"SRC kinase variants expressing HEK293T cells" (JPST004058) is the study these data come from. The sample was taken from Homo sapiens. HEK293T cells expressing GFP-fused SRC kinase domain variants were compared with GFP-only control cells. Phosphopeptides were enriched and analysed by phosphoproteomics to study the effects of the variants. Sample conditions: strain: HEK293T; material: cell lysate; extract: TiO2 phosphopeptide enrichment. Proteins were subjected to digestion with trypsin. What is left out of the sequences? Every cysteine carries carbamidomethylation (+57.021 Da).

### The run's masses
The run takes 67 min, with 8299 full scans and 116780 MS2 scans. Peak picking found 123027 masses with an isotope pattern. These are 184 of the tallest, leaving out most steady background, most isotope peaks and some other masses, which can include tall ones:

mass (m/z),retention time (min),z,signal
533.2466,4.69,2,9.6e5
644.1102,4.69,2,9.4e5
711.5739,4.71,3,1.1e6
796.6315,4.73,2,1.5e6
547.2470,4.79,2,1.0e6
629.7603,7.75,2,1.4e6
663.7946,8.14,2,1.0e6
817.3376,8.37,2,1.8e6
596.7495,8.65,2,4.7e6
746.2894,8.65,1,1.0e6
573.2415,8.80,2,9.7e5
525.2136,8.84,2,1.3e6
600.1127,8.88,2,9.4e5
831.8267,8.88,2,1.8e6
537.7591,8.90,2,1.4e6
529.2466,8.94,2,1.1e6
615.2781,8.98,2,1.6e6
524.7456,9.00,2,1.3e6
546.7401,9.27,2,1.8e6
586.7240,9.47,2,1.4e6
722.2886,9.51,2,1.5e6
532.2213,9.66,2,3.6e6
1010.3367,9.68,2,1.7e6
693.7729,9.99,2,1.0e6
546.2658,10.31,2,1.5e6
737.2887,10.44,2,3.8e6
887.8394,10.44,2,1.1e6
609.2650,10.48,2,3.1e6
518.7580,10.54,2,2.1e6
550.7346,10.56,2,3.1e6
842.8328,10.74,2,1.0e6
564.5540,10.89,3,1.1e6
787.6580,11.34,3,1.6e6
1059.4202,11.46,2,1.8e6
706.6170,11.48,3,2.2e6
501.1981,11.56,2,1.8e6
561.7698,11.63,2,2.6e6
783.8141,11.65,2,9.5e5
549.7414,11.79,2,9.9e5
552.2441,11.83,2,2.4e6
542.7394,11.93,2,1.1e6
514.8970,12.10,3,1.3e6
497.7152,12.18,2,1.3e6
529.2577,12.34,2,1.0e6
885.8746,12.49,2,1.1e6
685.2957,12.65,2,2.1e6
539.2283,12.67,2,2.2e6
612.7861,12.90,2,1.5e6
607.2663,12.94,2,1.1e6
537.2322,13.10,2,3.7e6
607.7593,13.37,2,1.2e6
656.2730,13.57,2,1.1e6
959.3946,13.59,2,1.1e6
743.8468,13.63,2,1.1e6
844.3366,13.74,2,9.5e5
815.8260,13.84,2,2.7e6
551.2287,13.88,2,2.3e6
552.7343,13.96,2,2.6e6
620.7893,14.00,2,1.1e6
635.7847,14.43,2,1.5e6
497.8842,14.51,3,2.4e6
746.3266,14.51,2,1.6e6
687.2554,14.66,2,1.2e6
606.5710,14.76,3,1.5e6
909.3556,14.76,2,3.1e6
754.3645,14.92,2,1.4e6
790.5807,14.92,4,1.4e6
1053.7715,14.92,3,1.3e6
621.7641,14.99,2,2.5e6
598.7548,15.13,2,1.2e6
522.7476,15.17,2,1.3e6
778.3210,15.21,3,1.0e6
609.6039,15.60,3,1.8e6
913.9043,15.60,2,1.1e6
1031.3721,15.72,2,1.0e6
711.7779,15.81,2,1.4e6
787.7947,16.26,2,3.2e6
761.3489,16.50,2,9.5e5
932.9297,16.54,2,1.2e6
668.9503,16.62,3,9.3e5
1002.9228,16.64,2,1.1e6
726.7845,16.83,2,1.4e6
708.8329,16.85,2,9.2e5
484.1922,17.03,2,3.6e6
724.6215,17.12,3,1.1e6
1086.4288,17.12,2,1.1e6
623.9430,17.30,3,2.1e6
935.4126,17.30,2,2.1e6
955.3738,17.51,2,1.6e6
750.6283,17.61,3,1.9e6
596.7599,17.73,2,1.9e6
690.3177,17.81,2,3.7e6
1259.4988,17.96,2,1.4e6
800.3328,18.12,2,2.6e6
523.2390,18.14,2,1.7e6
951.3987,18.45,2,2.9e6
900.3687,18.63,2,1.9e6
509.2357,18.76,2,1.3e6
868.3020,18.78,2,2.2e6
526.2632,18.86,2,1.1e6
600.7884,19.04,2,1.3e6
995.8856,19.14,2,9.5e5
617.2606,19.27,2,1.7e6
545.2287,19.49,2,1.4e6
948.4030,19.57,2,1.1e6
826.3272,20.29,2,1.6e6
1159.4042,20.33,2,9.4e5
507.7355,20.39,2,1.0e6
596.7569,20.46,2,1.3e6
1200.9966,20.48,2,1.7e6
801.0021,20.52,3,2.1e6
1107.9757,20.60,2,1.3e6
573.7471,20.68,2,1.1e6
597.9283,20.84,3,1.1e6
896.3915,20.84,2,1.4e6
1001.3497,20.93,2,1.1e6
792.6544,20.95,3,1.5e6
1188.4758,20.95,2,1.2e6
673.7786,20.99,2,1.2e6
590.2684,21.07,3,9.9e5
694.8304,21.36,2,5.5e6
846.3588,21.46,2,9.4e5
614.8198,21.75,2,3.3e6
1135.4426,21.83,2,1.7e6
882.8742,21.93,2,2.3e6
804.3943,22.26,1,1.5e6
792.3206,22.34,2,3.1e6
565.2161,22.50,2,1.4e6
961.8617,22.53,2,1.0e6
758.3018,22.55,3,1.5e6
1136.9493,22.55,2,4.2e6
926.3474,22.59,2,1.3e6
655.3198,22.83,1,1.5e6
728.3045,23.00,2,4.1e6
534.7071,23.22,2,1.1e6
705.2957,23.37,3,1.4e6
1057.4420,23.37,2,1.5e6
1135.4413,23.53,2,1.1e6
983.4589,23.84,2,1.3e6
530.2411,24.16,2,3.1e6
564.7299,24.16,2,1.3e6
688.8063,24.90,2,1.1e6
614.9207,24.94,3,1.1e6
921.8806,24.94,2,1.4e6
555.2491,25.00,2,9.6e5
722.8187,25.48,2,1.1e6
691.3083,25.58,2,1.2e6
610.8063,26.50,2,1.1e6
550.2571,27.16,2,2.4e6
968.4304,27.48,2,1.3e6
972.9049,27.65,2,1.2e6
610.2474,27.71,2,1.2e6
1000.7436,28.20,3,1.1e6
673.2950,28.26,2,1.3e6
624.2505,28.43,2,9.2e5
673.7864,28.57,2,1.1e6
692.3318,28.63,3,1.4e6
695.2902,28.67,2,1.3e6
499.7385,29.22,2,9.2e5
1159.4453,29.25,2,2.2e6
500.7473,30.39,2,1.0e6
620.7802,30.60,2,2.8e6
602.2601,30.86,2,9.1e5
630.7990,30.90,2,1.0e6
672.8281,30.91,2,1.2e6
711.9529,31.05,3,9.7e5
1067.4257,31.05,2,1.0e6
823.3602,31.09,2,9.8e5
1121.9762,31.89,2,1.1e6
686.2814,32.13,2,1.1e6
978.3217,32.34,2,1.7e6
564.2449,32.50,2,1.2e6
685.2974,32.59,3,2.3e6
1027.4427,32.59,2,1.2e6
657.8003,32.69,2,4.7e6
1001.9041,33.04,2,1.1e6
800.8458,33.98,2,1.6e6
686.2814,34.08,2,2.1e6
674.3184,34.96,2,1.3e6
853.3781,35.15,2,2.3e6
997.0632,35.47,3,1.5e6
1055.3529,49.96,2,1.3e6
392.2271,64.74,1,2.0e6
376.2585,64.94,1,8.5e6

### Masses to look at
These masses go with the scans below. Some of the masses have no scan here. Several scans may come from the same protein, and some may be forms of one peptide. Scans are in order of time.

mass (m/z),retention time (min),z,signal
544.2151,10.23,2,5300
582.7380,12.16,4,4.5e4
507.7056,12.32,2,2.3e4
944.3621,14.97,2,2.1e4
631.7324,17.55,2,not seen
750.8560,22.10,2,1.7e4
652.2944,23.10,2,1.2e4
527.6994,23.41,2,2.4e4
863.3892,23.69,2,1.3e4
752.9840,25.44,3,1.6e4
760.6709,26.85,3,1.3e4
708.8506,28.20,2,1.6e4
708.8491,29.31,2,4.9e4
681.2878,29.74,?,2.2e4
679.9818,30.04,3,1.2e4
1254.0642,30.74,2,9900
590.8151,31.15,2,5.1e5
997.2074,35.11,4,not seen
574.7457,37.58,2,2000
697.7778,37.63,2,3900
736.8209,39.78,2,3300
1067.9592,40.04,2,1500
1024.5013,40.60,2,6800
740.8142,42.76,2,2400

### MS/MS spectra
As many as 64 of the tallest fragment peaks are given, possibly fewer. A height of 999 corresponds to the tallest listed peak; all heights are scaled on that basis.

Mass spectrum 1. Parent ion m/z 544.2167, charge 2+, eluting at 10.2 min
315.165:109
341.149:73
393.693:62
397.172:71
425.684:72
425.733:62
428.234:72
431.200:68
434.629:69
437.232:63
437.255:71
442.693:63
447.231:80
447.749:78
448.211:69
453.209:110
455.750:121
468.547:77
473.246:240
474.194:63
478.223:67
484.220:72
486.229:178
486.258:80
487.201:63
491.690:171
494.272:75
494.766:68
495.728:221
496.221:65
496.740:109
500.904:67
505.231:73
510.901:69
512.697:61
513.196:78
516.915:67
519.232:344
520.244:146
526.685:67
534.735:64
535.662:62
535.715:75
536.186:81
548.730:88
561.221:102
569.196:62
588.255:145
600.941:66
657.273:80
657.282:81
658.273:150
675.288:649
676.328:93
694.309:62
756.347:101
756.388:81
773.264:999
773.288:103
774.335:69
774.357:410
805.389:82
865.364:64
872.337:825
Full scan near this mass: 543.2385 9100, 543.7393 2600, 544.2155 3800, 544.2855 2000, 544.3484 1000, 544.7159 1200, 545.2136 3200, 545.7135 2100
Assignments: y4 (519.232) | y6 (773.264) | y7 (872.337) | b3 (315.165) | b5 (569.196) | y5-H3PO4 (588.255) | y6-H3PO4 (675.288) | y7-H3PO4 (774.357) | y8-H2O^2 (491.690)
Possible peptides:
1. SQVSS(ph)PCSR [95%]

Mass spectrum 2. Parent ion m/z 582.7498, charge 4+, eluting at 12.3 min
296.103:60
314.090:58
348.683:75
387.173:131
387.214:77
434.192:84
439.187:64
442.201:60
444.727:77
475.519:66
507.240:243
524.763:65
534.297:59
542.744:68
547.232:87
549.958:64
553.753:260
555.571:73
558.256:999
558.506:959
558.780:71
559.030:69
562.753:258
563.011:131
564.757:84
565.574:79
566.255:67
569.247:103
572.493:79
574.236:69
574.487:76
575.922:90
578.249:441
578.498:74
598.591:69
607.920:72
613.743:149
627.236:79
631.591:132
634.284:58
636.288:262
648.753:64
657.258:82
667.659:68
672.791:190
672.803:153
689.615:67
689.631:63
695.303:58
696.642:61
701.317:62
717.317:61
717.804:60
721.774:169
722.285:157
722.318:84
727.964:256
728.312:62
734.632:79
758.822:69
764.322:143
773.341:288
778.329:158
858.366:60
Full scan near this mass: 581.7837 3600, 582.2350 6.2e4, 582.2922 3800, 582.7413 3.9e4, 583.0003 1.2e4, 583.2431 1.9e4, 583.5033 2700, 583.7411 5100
Assignments: y5 (507.240) | y6 (636.288) | y7 (773.341) | y7^2 (387.173) | y13^2 (717.317) | b10^2 (613.743) | b11^2 (657.258) | b12^2 (721.774) | b13^2 (778.329) | b15^3 (607.920) | b18^3 (689.615) | b19^3 (727.964) | y10-H2O^2 (542.744) | y14-H2O^2 (758.822) | b6-H3PO4^2 (348.683) | b7-H2O^2 (439.187) | b9-H2O^2 (547.232) | b10-H3PO4^2 (564.757) | b11-NH3^2 (648.753) | b12-H3PO4^2 (672.791) | prec-H3PO4^4 (558.256) | prec-H2O^4 (578.249) | prec-NH3^4 (578.498) | prec-H3PO4^4 13C (558.506)
Possible peptides:
1. RQRGS(ph)ETDTDSEIHESASDK [50%]
2. RQRGSET(ph)DTDSEIHESASDK [30%]
3. RQRGSETDT(ph)DSEIHESASDK [15%]
Too few site-determining ions to place the modification firmly.

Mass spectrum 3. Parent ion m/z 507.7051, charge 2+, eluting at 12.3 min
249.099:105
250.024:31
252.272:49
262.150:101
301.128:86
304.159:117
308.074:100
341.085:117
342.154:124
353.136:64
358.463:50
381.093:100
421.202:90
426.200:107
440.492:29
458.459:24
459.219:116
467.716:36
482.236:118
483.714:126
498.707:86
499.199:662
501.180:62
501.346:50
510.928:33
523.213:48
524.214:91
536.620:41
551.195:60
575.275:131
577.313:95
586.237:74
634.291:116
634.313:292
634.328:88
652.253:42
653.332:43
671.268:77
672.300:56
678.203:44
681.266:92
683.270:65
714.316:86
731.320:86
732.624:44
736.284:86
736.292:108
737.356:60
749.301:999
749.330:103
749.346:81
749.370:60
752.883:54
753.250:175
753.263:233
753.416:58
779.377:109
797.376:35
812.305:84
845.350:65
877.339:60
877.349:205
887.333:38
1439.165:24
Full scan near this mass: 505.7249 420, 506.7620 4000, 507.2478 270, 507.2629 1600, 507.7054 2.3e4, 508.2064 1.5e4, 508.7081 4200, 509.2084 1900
Assignments: y2 (262.150) | y6 (634.313) | y7 (877.349) | b2 (381.093) | b4 (551.195) | b6 (753.263) | prec-H2O^2 (498.707) | prec-NH3^2 (499.199)
Possible peptides:
1. HY(ph)GLSDSR [98%]

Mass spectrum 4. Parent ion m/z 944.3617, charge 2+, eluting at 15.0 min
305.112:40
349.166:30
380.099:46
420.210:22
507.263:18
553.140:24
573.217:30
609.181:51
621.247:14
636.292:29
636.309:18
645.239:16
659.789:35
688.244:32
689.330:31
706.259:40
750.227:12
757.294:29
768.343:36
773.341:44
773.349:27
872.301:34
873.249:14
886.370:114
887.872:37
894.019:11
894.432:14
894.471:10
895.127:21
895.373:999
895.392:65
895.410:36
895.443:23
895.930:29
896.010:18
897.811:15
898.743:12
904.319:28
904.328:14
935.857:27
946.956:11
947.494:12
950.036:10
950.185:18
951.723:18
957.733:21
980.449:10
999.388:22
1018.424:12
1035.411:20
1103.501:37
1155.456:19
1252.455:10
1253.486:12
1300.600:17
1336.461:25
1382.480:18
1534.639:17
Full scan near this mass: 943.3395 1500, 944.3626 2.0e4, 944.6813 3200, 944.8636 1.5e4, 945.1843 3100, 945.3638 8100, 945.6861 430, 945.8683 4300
Assignments: y3 (349.166) | y4 (420.210) | y6 (636.292) | y7 (773.341) | y13^2 (757.294) | b7 (706.259) | b8 (873.249) | b11 (1252.455) | b6-H2O (573.217) | b7-H2O (688.244) | b9-H3PO4 (904.319) | prec-H3PO4^2 (895.373) | prec-NH3^2 (935.857)
Possible peptides:
1. GSETDTDS(ph)EIHESASDK [75%]
2. GS(ph)ETDTDSEIHESASDK [10%]
3. GSETDT(ph)DSEIHESASDK [10%]
Too few site-determining ions to place the modification firmly.

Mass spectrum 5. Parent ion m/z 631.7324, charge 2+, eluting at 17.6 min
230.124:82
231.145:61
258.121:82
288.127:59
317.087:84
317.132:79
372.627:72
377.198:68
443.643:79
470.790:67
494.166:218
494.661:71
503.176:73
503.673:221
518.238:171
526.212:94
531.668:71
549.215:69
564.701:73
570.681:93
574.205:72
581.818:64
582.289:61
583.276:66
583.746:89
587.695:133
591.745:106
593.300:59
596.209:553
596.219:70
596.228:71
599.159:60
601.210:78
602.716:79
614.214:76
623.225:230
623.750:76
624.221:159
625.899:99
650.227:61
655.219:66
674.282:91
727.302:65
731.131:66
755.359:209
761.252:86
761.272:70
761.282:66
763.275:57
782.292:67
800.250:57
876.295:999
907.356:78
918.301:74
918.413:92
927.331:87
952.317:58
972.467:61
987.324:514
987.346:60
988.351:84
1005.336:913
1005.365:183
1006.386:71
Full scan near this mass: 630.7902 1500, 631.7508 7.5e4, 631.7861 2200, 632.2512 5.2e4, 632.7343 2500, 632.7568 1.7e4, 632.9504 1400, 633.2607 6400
Assignments: y3 (518.238) | y4 (761.272) | y5 (876.295) | y6 (1005.336) | y6^2 (503.176) | y7^2 (596.209) | b2 (258.121) | y4-NH3^2 (372.627) | y6-H2O (987.324) | y6-H2O^2 (494.166) | y6-NH3^2 (494.661) | y7-NH3^2 (587.695) | prec-NH3^2 (623.225)
Possible peptides:
1. AWEDY(ph)Y(ph)KK [99%]

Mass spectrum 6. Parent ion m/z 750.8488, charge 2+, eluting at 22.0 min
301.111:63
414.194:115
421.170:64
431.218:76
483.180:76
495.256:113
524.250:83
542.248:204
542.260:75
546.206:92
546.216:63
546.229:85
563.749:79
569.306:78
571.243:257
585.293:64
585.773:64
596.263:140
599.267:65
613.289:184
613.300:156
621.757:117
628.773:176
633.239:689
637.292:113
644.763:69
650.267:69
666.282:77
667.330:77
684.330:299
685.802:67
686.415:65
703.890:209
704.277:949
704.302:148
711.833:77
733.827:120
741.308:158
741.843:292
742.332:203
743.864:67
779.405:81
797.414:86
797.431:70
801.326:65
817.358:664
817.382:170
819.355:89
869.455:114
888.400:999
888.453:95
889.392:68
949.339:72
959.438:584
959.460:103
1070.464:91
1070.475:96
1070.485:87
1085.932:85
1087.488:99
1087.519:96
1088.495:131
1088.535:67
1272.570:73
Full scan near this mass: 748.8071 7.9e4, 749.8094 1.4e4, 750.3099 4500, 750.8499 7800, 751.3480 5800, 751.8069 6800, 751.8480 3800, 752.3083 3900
Assignments: y3 (546.206) | y4 (633.239) | y5 (704.277) | y6 (817.358) | y7 (888.400) | y8 (959.438) | y9 (1087.488) | y11 (1272.570) | b4 (414.194) | b5 (542.260) | b6 (613.289) | b7 (684.330) | b8 (797.414) | y9-NH3 (1070.464) | y10-H2O^2 (599.267) | b5-H2O (524.250) | b6-NH3 (596.263) | b8-H2O (779.405) | prec-H2O^2 (741.843) | prec-NH3^2 (742.332) | y9 13C (1088.495)
Possible peptides:
1. LN(deam)GQQAALASQY(ph)R [90%]

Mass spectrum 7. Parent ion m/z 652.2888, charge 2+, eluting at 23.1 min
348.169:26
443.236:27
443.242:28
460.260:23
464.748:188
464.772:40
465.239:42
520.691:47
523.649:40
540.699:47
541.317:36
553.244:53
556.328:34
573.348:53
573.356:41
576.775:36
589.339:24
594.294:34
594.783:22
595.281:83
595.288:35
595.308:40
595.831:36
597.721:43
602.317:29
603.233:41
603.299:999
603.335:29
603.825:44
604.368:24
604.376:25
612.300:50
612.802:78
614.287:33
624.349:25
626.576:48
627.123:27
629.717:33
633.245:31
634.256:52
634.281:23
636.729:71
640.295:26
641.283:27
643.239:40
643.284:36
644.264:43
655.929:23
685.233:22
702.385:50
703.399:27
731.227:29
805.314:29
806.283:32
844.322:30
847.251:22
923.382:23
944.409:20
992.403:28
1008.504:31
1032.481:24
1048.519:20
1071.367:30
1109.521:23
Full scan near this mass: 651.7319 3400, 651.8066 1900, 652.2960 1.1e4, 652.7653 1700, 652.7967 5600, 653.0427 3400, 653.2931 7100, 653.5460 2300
Assignments: y3 (460.260) | y4 (573.348) | y5 (702.385) | y7^2 (464.748) | b6 (731.227) | b7 (844.322) | y3-NH3 (443.236) | y4-NH3 (556.328) | b6-H3PO4 (633.245) | prec-H3PO4^2 (603.299) | prec-H2O^2 (643.284)
Possible peptides:
1. (pyro)-QPS(ph)PEEIRER [90%]

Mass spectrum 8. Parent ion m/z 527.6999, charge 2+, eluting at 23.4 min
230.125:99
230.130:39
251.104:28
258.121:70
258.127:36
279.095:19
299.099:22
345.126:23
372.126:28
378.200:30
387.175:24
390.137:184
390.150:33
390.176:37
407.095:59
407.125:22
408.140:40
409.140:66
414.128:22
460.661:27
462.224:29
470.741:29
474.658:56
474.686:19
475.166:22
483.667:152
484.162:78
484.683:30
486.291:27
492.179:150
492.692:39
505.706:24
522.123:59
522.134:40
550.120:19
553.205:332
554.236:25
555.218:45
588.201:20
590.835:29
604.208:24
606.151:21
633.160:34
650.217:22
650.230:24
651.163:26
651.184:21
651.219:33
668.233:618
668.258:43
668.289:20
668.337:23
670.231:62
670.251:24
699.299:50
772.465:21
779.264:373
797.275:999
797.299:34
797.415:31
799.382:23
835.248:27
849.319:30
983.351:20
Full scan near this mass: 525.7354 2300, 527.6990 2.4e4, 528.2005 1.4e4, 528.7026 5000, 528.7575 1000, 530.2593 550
Against scan 5, this peptide measures about 208.07 Da lighter. The peaks in common include scan 5's b2. Moved by the same mass, divided by the ion's charge: scan 5's y4 to 553.205 (y3 here), y5 to 668.233 (y4 here), y6 to 797.275 (y5 here), y7^2 to 492.179 (y6^2 here).
Assignments: y2 (390.137) | y3 (553.205) | y4 (668.233) | y5 (797.275) | y6 (983.351) | y6^2 (492.179) | b2 (258.127) | y4-H2O (650.217) | y5-H2O (779.264) | y6-NH3^2 (483.667) | a2 (230.130) | internal-DY-CO (251.104) | internal-DY (279.095) | internal-EDY (408.140) | internal-DYY(ph) (522.123)
Possible peptides:
1. AWEDYY(ph)K [95%]

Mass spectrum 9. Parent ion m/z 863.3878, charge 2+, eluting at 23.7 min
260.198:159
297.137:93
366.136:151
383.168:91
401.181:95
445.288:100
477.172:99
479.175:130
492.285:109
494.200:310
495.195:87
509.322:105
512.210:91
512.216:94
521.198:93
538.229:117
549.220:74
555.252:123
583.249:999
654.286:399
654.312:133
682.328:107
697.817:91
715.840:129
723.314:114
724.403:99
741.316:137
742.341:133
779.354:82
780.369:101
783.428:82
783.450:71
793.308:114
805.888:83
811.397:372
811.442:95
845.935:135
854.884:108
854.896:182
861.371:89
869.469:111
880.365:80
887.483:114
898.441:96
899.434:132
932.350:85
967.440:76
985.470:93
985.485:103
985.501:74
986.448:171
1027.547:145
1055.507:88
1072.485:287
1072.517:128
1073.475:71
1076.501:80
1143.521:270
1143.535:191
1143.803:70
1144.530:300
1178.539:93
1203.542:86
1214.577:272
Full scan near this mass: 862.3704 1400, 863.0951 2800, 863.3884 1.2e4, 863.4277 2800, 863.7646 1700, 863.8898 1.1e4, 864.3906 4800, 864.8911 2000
Assignments: y2 (260.198) | y7 (811.397) | y8 (898.441) | y9 (985.470) | y10 (1072.485) | y11 (1143.535) | y12 (1214.577) | y15^2 (779.354) | b5 (512.210) | b6 (583.249) | b7 (654.286) | b8 (741.316) | y9-H3PO4 (887.483) | y9-H2O (967.440) | b4-H2O (366.136) | b5-H2O (494.200) | b8-H2O (723.314) | a6 (555.252) | prec-NH3^2 (854.884) | internal-GQSQ (401.181)
Possible peptides:
1. (pyro)-QGQSQAASSSSVTS(ph)PIK [75%]
2. (pyro)-QGQSQAASSSSVT(ph)SPIK [10%]
3. (pyro)-QGQSQAASSSS(ph)VTSPIK [5%]
Too few site-determining ions to place the modification firmly.

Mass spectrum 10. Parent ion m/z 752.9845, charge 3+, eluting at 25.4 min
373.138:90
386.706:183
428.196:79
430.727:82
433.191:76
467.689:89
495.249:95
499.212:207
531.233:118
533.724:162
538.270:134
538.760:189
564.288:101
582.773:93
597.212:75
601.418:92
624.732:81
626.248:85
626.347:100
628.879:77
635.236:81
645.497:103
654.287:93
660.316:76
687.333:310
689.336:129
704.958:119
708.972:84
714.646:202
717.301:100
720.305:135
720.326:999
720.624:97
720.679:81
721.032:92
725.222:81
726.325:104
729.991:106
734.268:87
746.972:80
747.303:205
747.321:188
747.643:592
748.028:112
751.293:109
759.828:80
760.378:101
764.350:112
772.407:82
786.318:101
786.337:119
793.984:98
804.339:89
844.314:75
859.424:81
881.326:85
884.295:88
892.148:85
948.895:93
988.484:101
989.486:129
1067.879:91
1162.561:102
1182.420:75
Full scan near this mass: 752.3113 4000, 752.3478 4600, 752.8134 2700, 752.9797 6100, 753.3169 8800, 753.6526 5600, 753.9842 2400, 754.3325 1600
Assignments: y6 (772.407) | y6^2 (386.706) | y8 (988.484) | y9^2 (538.270) | y10 (1162.561) | y12^2 (687.333) | b4 (531.233) | b6 (717.301) | b7 (884.295) | b10 (1182.420) | b11^2 (635.236) | b15^2 (881.326) | b7-H3PO4 (786.318) | b9-H3PO4^2 (499.212) | b13-H2O^2 (734.268) | prec-H3PO4^3 (720.326) | prec-H2O^3 (746.972) | prec-NH3^3 (747.303)
Possible peptides:
1. RDQMEGS(ph)PNSSESFEHIAR [90%]

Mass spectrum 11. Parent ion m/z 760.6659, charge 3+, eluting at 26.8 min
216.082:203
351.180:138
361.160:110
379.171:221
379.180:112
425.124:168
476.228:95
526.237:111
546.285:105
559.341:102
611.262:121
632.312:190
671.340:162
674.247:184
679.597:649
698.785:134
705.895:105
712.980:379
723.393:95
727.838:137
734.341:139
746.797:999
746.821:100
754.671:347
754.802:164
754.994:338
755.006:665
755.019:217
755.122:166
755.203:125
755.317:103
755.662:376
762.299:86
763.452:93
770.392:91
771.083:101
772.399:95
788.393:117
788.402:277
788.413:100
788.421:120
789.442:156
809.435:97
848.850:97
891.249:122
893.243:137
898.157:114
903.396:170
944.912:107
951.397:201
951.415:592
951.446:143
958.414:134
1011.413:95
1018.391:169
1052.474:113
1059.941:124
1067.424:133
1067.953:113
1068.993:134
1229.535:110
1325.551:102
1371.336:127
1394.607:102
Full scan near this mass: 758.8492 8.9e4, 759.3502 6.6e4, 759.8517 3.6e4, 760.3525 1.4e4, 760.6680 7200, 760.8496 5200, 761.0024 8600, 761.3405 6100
Assignments: y8^2 (526.237) | y11^2 (746.797) | y16^2 (951.415) | b4 (379.171) | b5 (476.228) | b7 (632.312) | b9 (788.402) | b12 (1229.535) | b4-H2O (361.160) | b9-H2O (770.392) | prec-H2O^3 (754.671) | prec-NH3^3 (754.994) | prec-H2O^3 13C (755.006)
Possible peptides:
1. GSPHPGVGVPTY(ph)Y(ph)NHPEALK [85%]
2. GSPHPGVGVPT(ph)YY(ph)NHPEALK [5%]
Too few site-determining ions to place the modification firmly.

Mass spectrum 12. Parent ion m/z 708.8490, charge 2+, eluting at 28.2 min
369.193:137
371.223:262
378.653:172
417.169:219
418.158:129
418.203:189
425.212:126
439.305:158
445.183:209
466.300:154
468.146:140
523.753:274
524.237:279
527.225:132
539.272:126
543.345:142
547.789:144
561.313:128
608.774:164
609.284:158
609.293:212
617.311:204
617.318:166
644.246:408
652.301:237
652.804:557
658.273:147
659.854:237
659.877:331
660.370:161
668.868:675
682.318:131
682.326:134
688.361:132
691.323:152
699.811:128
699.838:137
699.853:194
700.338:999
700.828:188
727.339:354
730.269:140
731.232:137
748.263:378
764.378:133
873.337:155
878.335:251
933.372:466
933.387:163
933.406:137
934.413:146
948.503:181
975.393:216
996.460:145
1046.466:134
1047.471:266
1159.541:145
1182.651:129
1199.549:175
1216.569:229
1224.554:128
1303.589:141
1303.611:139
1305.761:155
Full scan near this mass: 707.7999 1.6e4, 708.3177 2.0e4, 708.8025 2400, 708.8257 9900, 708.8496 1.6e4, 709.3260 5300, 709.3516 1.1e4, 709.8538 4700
Assignments: y7 (933.372) | y8 (1046.466) | y9 (1159.541) | y10 (1216.569) | y10^2 (608.774) | y11 (1303.589) | y11^2 (652.301) | b4 (371.223) | b6 (727.339) | y10-NH3 (1199.549) | b5-H2O (466.300) | b10-H2O (1224.554) | prec-H3PO4^2 (659.854) | prec-H2O^2 (699.838) | prec-NH3^2 (700.338) | internal-GLIY(ph) (527.225)
Possible peptides:
1. ISGLIY(ph)EETRGV [90%]

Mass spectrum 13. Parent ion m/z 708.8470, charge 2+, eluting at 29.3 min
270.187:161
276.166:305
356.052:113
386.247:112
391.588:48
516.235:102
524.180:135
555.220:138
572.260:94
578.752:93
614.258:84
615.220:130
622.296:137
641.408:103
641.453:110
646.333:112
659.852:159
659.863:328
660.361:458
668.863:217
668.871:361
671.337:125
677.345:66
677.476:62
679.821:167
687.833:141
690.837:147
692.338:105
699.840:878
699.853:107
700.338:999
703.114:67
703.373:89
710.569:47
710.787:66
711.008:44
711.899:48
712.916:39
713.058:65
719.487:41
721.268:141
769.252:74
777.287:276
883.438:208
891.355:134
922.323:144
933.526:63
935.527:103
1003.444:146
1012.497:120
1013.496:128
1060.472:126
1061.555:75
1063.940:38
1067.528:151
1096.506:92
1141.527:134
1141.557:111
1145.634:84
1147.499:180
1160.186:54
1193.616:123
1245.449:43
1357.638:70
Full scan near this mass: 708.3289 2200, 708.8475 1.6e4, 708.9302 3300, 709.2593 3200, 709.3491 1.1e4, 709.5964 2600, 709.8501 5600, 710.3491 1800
Assignments: y2 (276.166) | y5 (777.287) | y7 (1003.444) | y8 (1060.472) | y9 (1147.499) | b2 (270.187) | b7 (883.438) | b8 (1012.497) | b9 (1141.527) | y4-H2O (516.235) | y10-NH3^2 (622.296) | prec-H3PO4^2 (659.863) | prec-H2O^2 (699.840) | prec-NH3^2 (700.338) | prec-H3PO4^2 13C (660.361) | b8 13C (1013.496)
Possible peptides:
1. RISGLIY(ph)EETR [99%]

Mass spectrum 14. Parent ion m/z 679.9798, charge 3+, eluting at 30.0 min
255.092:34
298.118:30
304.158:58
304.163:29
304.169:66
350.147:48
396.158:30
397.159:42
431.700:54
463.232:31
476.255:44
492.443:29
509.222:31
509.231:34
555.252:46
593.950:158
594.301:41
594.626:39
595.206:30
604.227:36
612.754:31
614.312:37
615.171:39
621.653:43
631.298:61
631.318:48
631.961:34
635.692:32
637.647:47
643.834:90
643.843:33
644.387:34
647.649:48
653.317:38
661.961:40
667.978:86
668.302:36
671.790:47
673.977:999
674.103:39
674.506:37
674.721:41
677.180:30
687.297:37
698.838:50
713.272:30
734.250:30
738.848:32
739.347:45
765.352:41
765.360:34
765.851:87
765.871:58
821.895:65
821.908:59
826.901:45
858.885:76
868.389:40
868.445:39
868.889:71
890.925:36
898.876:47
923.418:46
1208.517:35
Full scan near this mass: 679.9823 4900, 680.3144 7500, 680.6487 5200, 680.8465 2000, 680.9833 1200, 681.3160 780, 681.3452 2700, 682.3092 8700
Assignments: y2 (304.163) | y7^2 (431.700) | y11^2 (643.834) | y12^2 (765.352) | y13^2 (821.895) | y14^3 (593.950) | b3 (396.158) | b4 (509.231) | y5-NH3 (687.297) | b5-H2O (734.250) | b14-H2O^2 (858.885) | b15-H2O^2 (923.418) | prec-H2O^3 (673.977)
Possible peptides:
1. EEHIY(ph)PTIIGTERDER [90%]

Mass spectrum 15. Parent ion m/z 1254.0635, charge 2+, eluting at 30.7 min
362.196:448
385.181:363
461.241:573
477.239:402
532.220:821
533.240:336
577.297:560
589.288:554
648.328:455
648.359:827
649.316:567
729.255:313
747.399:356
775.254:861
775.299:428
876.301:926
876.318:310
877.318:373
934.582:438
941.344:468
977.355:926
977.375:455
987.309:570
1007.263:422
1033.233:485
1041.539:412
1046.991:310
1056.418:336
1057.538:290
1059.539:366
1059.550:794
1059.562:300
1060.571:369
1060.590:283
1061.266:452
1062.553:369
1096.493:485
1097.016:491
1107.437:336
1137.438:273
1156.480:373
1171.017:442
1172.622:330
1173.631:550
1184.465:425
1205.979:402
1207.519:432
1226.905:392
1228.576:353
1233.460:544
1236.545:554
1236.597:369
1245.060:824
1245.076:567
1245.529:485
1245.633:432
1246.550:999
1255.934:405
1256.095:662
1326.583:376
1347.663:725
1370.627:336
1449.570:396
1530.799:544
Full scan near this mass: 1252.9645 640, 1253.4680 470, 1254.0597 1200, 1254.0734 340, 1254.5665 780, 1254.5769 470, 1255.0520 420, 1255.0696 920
Assignments: y5 (577.297) | y6 (648.328) | y7 (747.399) | y10 (1059.539) | y11 (1172.622) | y15 (1530.799) | y20^2 (1096.493) | b5 (532.220) | b6 (775.254) | b7 (876.301) | b8 (977.355) | y10-H2O (1041.539) | prec-H2O^2 (1245.060) | prec-NH3^2 (1245.529)
Possible peptides:
1. ESVTDY(ph)TTPSSSLPNTVATNNTK [90%]

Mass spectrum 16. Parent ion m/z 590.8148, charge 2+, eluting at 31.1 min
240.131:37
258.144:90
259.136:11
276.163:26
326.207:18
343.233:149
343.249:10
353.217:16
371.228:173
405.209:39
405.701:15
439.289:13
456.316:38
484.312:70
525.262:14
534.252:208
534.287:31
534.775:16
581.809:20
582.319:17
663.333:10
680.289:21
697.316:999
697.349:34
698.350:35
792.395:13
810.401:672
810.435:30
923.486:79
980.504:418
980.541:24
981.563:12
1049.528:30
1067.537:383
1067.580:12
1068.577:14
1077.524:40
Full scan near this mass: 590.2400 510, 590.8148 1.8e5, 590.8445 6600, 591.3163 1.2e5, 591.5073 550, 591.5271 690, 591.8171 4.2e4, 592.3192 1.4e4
Relative to scan 12, this peptide measures about 236.07 Da lighter. Shared peaks include that scan's b4. Shifted by that mass: that scan's y7 to 697.316 (y5 here), y8 to 810.401 (y6 here), y9 to 923.486 (y7 here), y10 to 980.504 (y8 here), y11 to 1067.537 (y9 here).
Assignments: y2 (276.163) | y3 (405.209) | y4 (534.252) | y5 (697.316) | y6 (810.401) | y6^2 (405.701) | y7 (923.486) | y8 (980.504) | y9 (1067.537) | b3 (258.144) | b4 (371.228) | b5 (484.312) | y2-NH3 (259.136) | y5-NH3 (680.289) | y6-H2O (792.395) | y9-H2O (1049.528) | y9-H2O^2 (525.262) | b3-H2O (240.131) | b4-H2O (353.217) | a4 (343.233) | a5 (456.316) | prec-H2O^2 (581.809)
Possible peptides:
1. ISGLIYEETR [99%]

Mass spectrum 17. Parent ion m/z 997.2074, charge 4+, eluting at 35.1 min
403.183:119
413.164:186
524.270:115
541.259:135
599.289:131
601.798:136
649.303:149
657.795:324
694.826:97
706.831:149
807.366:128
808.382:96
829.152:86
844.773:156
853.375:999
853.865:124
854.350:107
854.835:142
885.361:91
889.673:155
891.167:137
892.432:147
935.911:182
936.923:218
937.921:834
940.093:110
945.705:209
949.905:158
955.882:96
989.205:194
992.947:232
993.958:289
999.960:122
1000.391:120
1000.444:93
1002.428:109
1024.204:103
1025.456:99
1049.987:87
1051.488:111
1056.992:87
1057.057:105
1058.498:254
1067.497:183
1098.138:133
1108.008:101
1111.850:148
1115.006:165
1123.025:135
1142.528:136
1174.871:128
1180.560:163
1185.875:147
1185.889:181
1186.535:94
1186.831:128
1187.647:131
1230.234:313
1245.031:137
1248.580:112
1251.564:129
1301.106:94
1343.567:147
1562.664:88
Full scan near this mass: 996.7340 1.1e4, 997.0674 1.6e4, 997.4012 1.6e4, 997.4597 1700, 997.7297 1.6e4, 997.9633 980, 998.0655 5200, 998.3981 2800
Assignments: y10^2 (601.798) | y16^2 (937.921) | y18^2 (1058.498) | y19^2 (1123.025) | y22^2 (1301.106) | y31^3 (1185.889) | b12^2 (657.795) | b15^2 (807.366) | b17^2 (935.911) | b18^2 (999.960) | b21^2 (1142.528) | b29^3 (1098.138) | y18-NH3^2 (1049.987) | b4-H2O (413.164) | prec-NH3^4 (992.947)
Possible peptides:
1. ATEEPEDVRSEAALDQEQITAAY(ph)SVEHNQLEAHPK [90%]

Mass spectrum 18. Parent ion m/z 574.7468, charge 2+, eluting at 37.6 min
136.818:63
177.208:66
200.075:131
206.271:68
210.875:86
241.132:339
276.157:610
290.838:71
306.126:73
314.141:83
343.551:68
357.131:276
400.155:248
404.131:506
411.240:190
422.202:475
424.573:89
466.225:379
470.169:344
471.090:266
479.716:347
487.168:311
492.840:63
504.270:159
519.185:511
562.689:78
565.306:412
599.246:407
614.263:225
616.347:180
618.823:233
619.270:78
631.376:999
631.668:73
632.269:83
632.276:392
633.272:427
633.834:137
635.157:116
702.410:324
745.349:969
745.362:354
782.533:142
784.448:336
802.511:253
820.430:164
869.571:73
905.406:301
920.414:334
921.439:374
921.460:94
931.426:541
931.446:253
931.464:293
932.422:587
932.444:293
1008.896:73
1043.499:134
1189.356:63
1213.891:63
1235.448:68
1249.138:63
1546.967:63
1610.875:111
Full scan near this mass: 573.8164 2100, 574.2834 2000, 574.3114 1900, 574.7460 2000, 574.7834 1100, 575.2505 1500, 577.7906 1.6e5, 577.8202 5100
Assignments: y2 (276.157) | y3 (519.185) | y4 (632.269) | y5 (745.349) | y6 (931.426) | y6^2 (466.225) | b3 (404.131) | y4-H2O (614.263) | internal-ILY(ph)E (599.246) | y6 13C (932.422)
Possible peptides:
1. GCWILY(ph)EK [98%]

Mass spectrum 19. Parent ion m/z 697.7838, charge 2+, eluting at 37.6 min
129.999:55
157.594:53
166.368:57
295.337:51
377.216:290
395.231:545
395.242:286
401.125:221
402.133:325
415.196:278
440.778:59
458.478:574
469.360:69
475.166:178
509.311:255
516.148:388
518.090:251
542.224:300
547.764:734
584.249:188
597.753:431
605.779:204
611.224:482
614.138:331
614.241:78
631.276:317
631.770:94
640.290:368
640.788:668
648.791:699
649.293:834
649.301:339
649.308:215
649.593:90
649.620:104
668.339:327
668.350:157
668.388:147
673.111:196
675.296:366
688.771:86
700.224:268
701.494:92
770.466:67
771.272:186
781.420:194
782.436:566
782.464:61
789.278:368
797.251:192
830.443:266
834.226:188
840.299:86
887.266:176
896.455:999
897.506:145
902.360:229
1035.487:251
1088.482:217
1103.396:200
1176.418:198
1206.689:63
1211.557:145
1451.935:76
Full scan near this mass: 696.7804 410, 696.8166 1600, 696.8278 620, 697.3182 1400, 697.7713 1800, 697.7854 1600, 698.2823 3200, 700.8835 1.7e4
Assignments: y3 (395.231) | y5 (668.339) | y6 (781.420) | y7 (896.455) | b5 (614.138) | b7 (887.266) | y3-H2O (377.216) | y9-H3PO4^2 (547.764) | b4-H3PO4 (401.125) | b5-H3PO4 (516.148) | b7-H3PO4 (789.278) | b8-H3PO4 (902.360) | prec-H3PO4^2 (648.791) | prec-H2O^2 (688.771) | prec-H3PO4^2 13C (649.293)
Possible peptides:
1. SDS(ph)EDICLFTK [65%]
2. S(ph)DSEDICLFTK [35%]
Too few site-determining ions to place the modification firmly.

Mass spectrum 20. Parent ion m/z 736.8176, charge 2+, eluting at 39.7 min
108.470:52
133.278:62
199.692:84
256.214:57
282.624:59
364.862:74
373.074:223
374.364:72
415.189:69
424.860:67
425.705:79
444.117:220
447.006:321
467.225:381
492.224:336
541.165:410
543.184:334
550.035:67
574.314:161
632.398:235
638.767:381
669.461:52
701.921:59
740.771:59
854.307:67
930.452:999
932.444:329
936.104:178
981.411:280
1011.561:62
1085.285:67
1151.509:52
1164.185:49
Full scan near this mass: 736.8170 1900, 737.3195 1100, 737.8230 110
Assignments: y4 (492.224) | y8 (930.452) | b2 (373.074) | b3 (444.117) | b4 (543.184) | b8 (981.411)
Possible peptides:
1. Y(ph)EAVPPMIEMGR [90%]

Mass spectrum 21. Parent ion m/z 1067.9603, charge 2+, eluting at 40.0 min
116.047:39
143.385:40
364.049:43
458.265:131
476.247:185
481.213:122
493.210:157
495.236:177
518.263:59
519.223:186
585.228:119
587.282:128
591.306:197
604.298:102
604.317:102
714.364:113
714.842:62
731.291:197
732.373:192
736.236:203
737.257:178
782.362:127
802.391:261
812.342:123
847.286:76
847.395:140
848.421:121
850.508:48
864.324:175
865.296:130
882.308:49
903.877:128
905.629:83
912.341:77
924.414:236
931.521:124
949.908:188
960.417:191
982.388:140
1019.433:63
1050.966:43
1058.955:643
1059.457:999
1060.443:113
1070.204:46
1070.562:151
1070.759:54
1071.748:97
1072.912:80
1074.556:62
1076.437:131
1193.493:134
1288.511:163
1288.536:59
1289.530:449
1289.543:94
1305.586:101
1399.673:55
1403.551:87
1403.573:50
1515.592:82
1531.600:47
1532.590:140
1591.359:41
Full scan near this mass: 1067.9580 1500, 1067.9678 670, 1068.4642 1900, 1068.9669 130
Assignments: y4 (493.210) | y5 (736.236) | y8 (1076.437) | y10 (1288.536) | y11 (1403.551) | y12 (1531.600) | y15^2 (903.877) | y16^2 (960.417) | b4 (476.247) | b6 (604.317) | b7 (732.373) | b8 (847.395) | b10 (1059.457) | b13 (1399.673) | y6-NH3 (847.286) | b6-NH3 (587.282) | b7-H2O (714.364) | prec-H2O^2 (1058.955)
Possible peptides:
1. QSLFGAQDPDLVQY(ph)ADCK [99%]

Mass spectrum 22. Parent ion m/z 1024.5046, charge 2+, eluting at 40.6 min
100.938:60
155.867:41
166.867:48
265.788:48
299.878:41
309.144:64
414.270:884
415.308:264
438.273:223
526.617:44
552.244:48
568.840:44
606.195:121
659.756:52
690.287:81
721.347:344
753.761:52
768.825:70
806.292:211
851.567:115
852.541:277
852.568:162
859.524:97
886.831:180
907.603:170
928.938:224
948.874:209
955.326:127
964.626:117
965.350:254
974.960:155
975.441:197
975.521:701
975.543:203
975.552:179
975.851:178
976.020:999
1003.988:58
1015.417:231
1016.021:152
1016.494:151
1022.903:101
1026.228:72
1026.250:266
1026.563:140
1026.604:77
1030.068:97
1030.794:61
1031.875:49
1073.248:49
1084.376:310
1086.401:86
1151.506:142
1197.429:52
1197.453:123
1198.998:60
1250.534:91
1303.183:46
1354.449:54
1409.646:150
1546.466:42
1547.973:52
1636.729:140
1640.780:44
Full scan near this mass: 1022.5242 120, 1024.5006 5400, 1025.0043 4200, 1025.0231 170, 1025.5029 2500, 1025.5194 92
Assignments: no ion series assigned
Possible peptides: no peptide assigned

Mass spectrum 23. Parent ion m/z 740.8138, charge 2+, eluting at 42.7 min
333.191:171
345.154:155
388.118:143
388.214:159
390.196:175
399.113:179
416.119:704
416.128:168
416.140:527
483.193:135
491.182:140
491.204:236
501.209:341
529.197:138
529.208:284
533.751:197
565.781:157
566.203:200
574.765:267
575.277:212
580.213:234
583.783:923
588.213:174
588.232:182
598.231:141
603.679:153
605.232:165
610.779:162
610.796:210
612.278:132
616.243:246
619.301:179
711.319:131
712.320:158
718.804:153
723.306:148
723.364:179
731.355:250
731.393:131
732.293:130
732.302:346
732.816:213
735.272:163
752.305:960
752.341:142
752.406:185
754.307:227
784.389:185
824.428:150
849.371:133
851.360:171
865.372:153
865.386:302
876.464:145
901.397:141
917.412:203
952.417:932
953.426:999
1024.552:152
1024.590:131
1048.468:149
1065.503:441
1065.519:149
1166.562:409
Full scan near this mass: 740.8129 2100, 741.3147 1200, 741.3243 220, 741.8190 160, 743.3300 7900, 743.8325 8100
Assignments: y3 (491.182) | y4 (605.232) | y5 (752.305) | y6 (865.386) | y7 (952.417) | y8 (1065.503) | y9 (1166.562) | y9^2 (583.783) | y10^2 (619.301) | b3 (416.119) | b4 (529.208) | b5 (616.243) | y4-NH3 (588.213) | y5-NH3 (735.272) | y8-NH3 (1048.468) | y9-H2O^2 (574.765) | y10-NH3^2 (610.779) | b5-H2O (598.231) | b6-H2O (711.319) | a4 (501.209) | prec-NH3^2 (732.302) | y7 13C (953.426)
Possible peptides:
1. Y(ph)ATLSLFNTY(ph)K [99%]

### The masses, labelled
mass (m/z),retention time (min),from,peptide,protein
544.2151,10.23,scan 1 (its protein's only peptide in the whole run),SQVSS(ph)PCSR,MUTYH (rests on one peptide)
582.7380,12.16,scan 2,RQRGS(ph)ETDTDSEIHESASDK (site uncertain),PRRC2C
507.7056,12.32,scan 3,HY(ph)GLSDSR,MTF2
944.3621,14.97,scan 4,GSETDTDS(ph)EIHESASDK (site uncertain),PRRC2C
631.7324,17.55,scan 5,AWEDY(ph)Y(ph)KK,FUBP3
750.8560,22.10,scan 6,LN(deam)GQQAALASQY(ph)R,PRRC2C
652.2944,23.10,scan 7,(pyro)-QPS(ph)PEEIRER,PRRC2C
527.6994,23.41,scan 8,AWEDYY(ph)K,FUBP3
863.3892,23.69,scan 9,(pyro)-QGQSQAASSSSVTS(ph)PIK (site uncertain),CCNT2
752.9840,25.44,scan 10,RDQMEGS(ph)PNSSESFEHIAR,PRRC2C
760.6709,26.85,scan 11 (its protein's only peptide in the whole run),GSPHPGVGVPTY(ph)Y(ph)NHPEALK (site uncertain),MIDEAS (rests on one peptide)
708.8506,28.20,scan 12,ISGLIY(ph)EETRGV,H4C1
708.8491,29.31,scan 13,RISGLIY(ph)EETR,H4C1
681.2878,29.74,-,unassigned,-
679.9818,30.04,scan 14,EEHIY(ph)PTIIGTERDER,PUS1
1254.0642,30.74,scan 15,ESVTDY(ph)TTPSSSLPNTVATNNTK,PRRC2C
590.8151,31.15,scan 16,ISGLIYEETR,H4C1
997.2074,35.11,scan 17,ATEEPEDVRSEAALDQEQITAAY(ph)SVEHNQLEAHPK,PRRC2C
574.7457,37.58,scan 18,GCWILY(ph)EK,CRYBG3
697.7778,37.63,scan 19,SDS(ph)EDICLFTK (site uncertain),RSL1D1
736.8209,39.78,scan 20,Y(ph)EAVPPMIEMGR,CRYBG3
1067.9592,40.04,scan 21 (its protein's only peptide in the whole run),QSLFGAQDPDLVQY(ph)ADCK,HOXB8 (rests on one peptide)
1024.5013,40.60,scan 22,unassigned,-
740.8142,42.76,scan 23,Y(ph)ATLSLFNTY(ph)K,PRRC2C

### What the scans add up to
- Scans 2, 4, 6, 7, 10, 15, 17 and 23: 8 peptides of Protein PRRC2C (PRRC2C, Q9Y520). These scans cover residues 17-27, 230-242, 498-507, 773-791, 825-859, 1259-1278 and 2185-2207 of its 2896 residues.
- Scans 5 and 8: 2 peptides of Far upstream element-binding protein 3 (FUBP3, Q96I24). These scans cover residues 519-526 of its 572 residues.
- Scans 12, 13 and 16: 3 peptides of Histone H4 (H4C1, P62805). These scans cover residues 46-58 of its 103 residues.
- Scans 18 and 20: 2 peptides of Very large A-kinase anchor protein (CRYBG3, Q68DQ2). These scans cover residues 1561-1572 and 2334-2341 of its 2970 residues.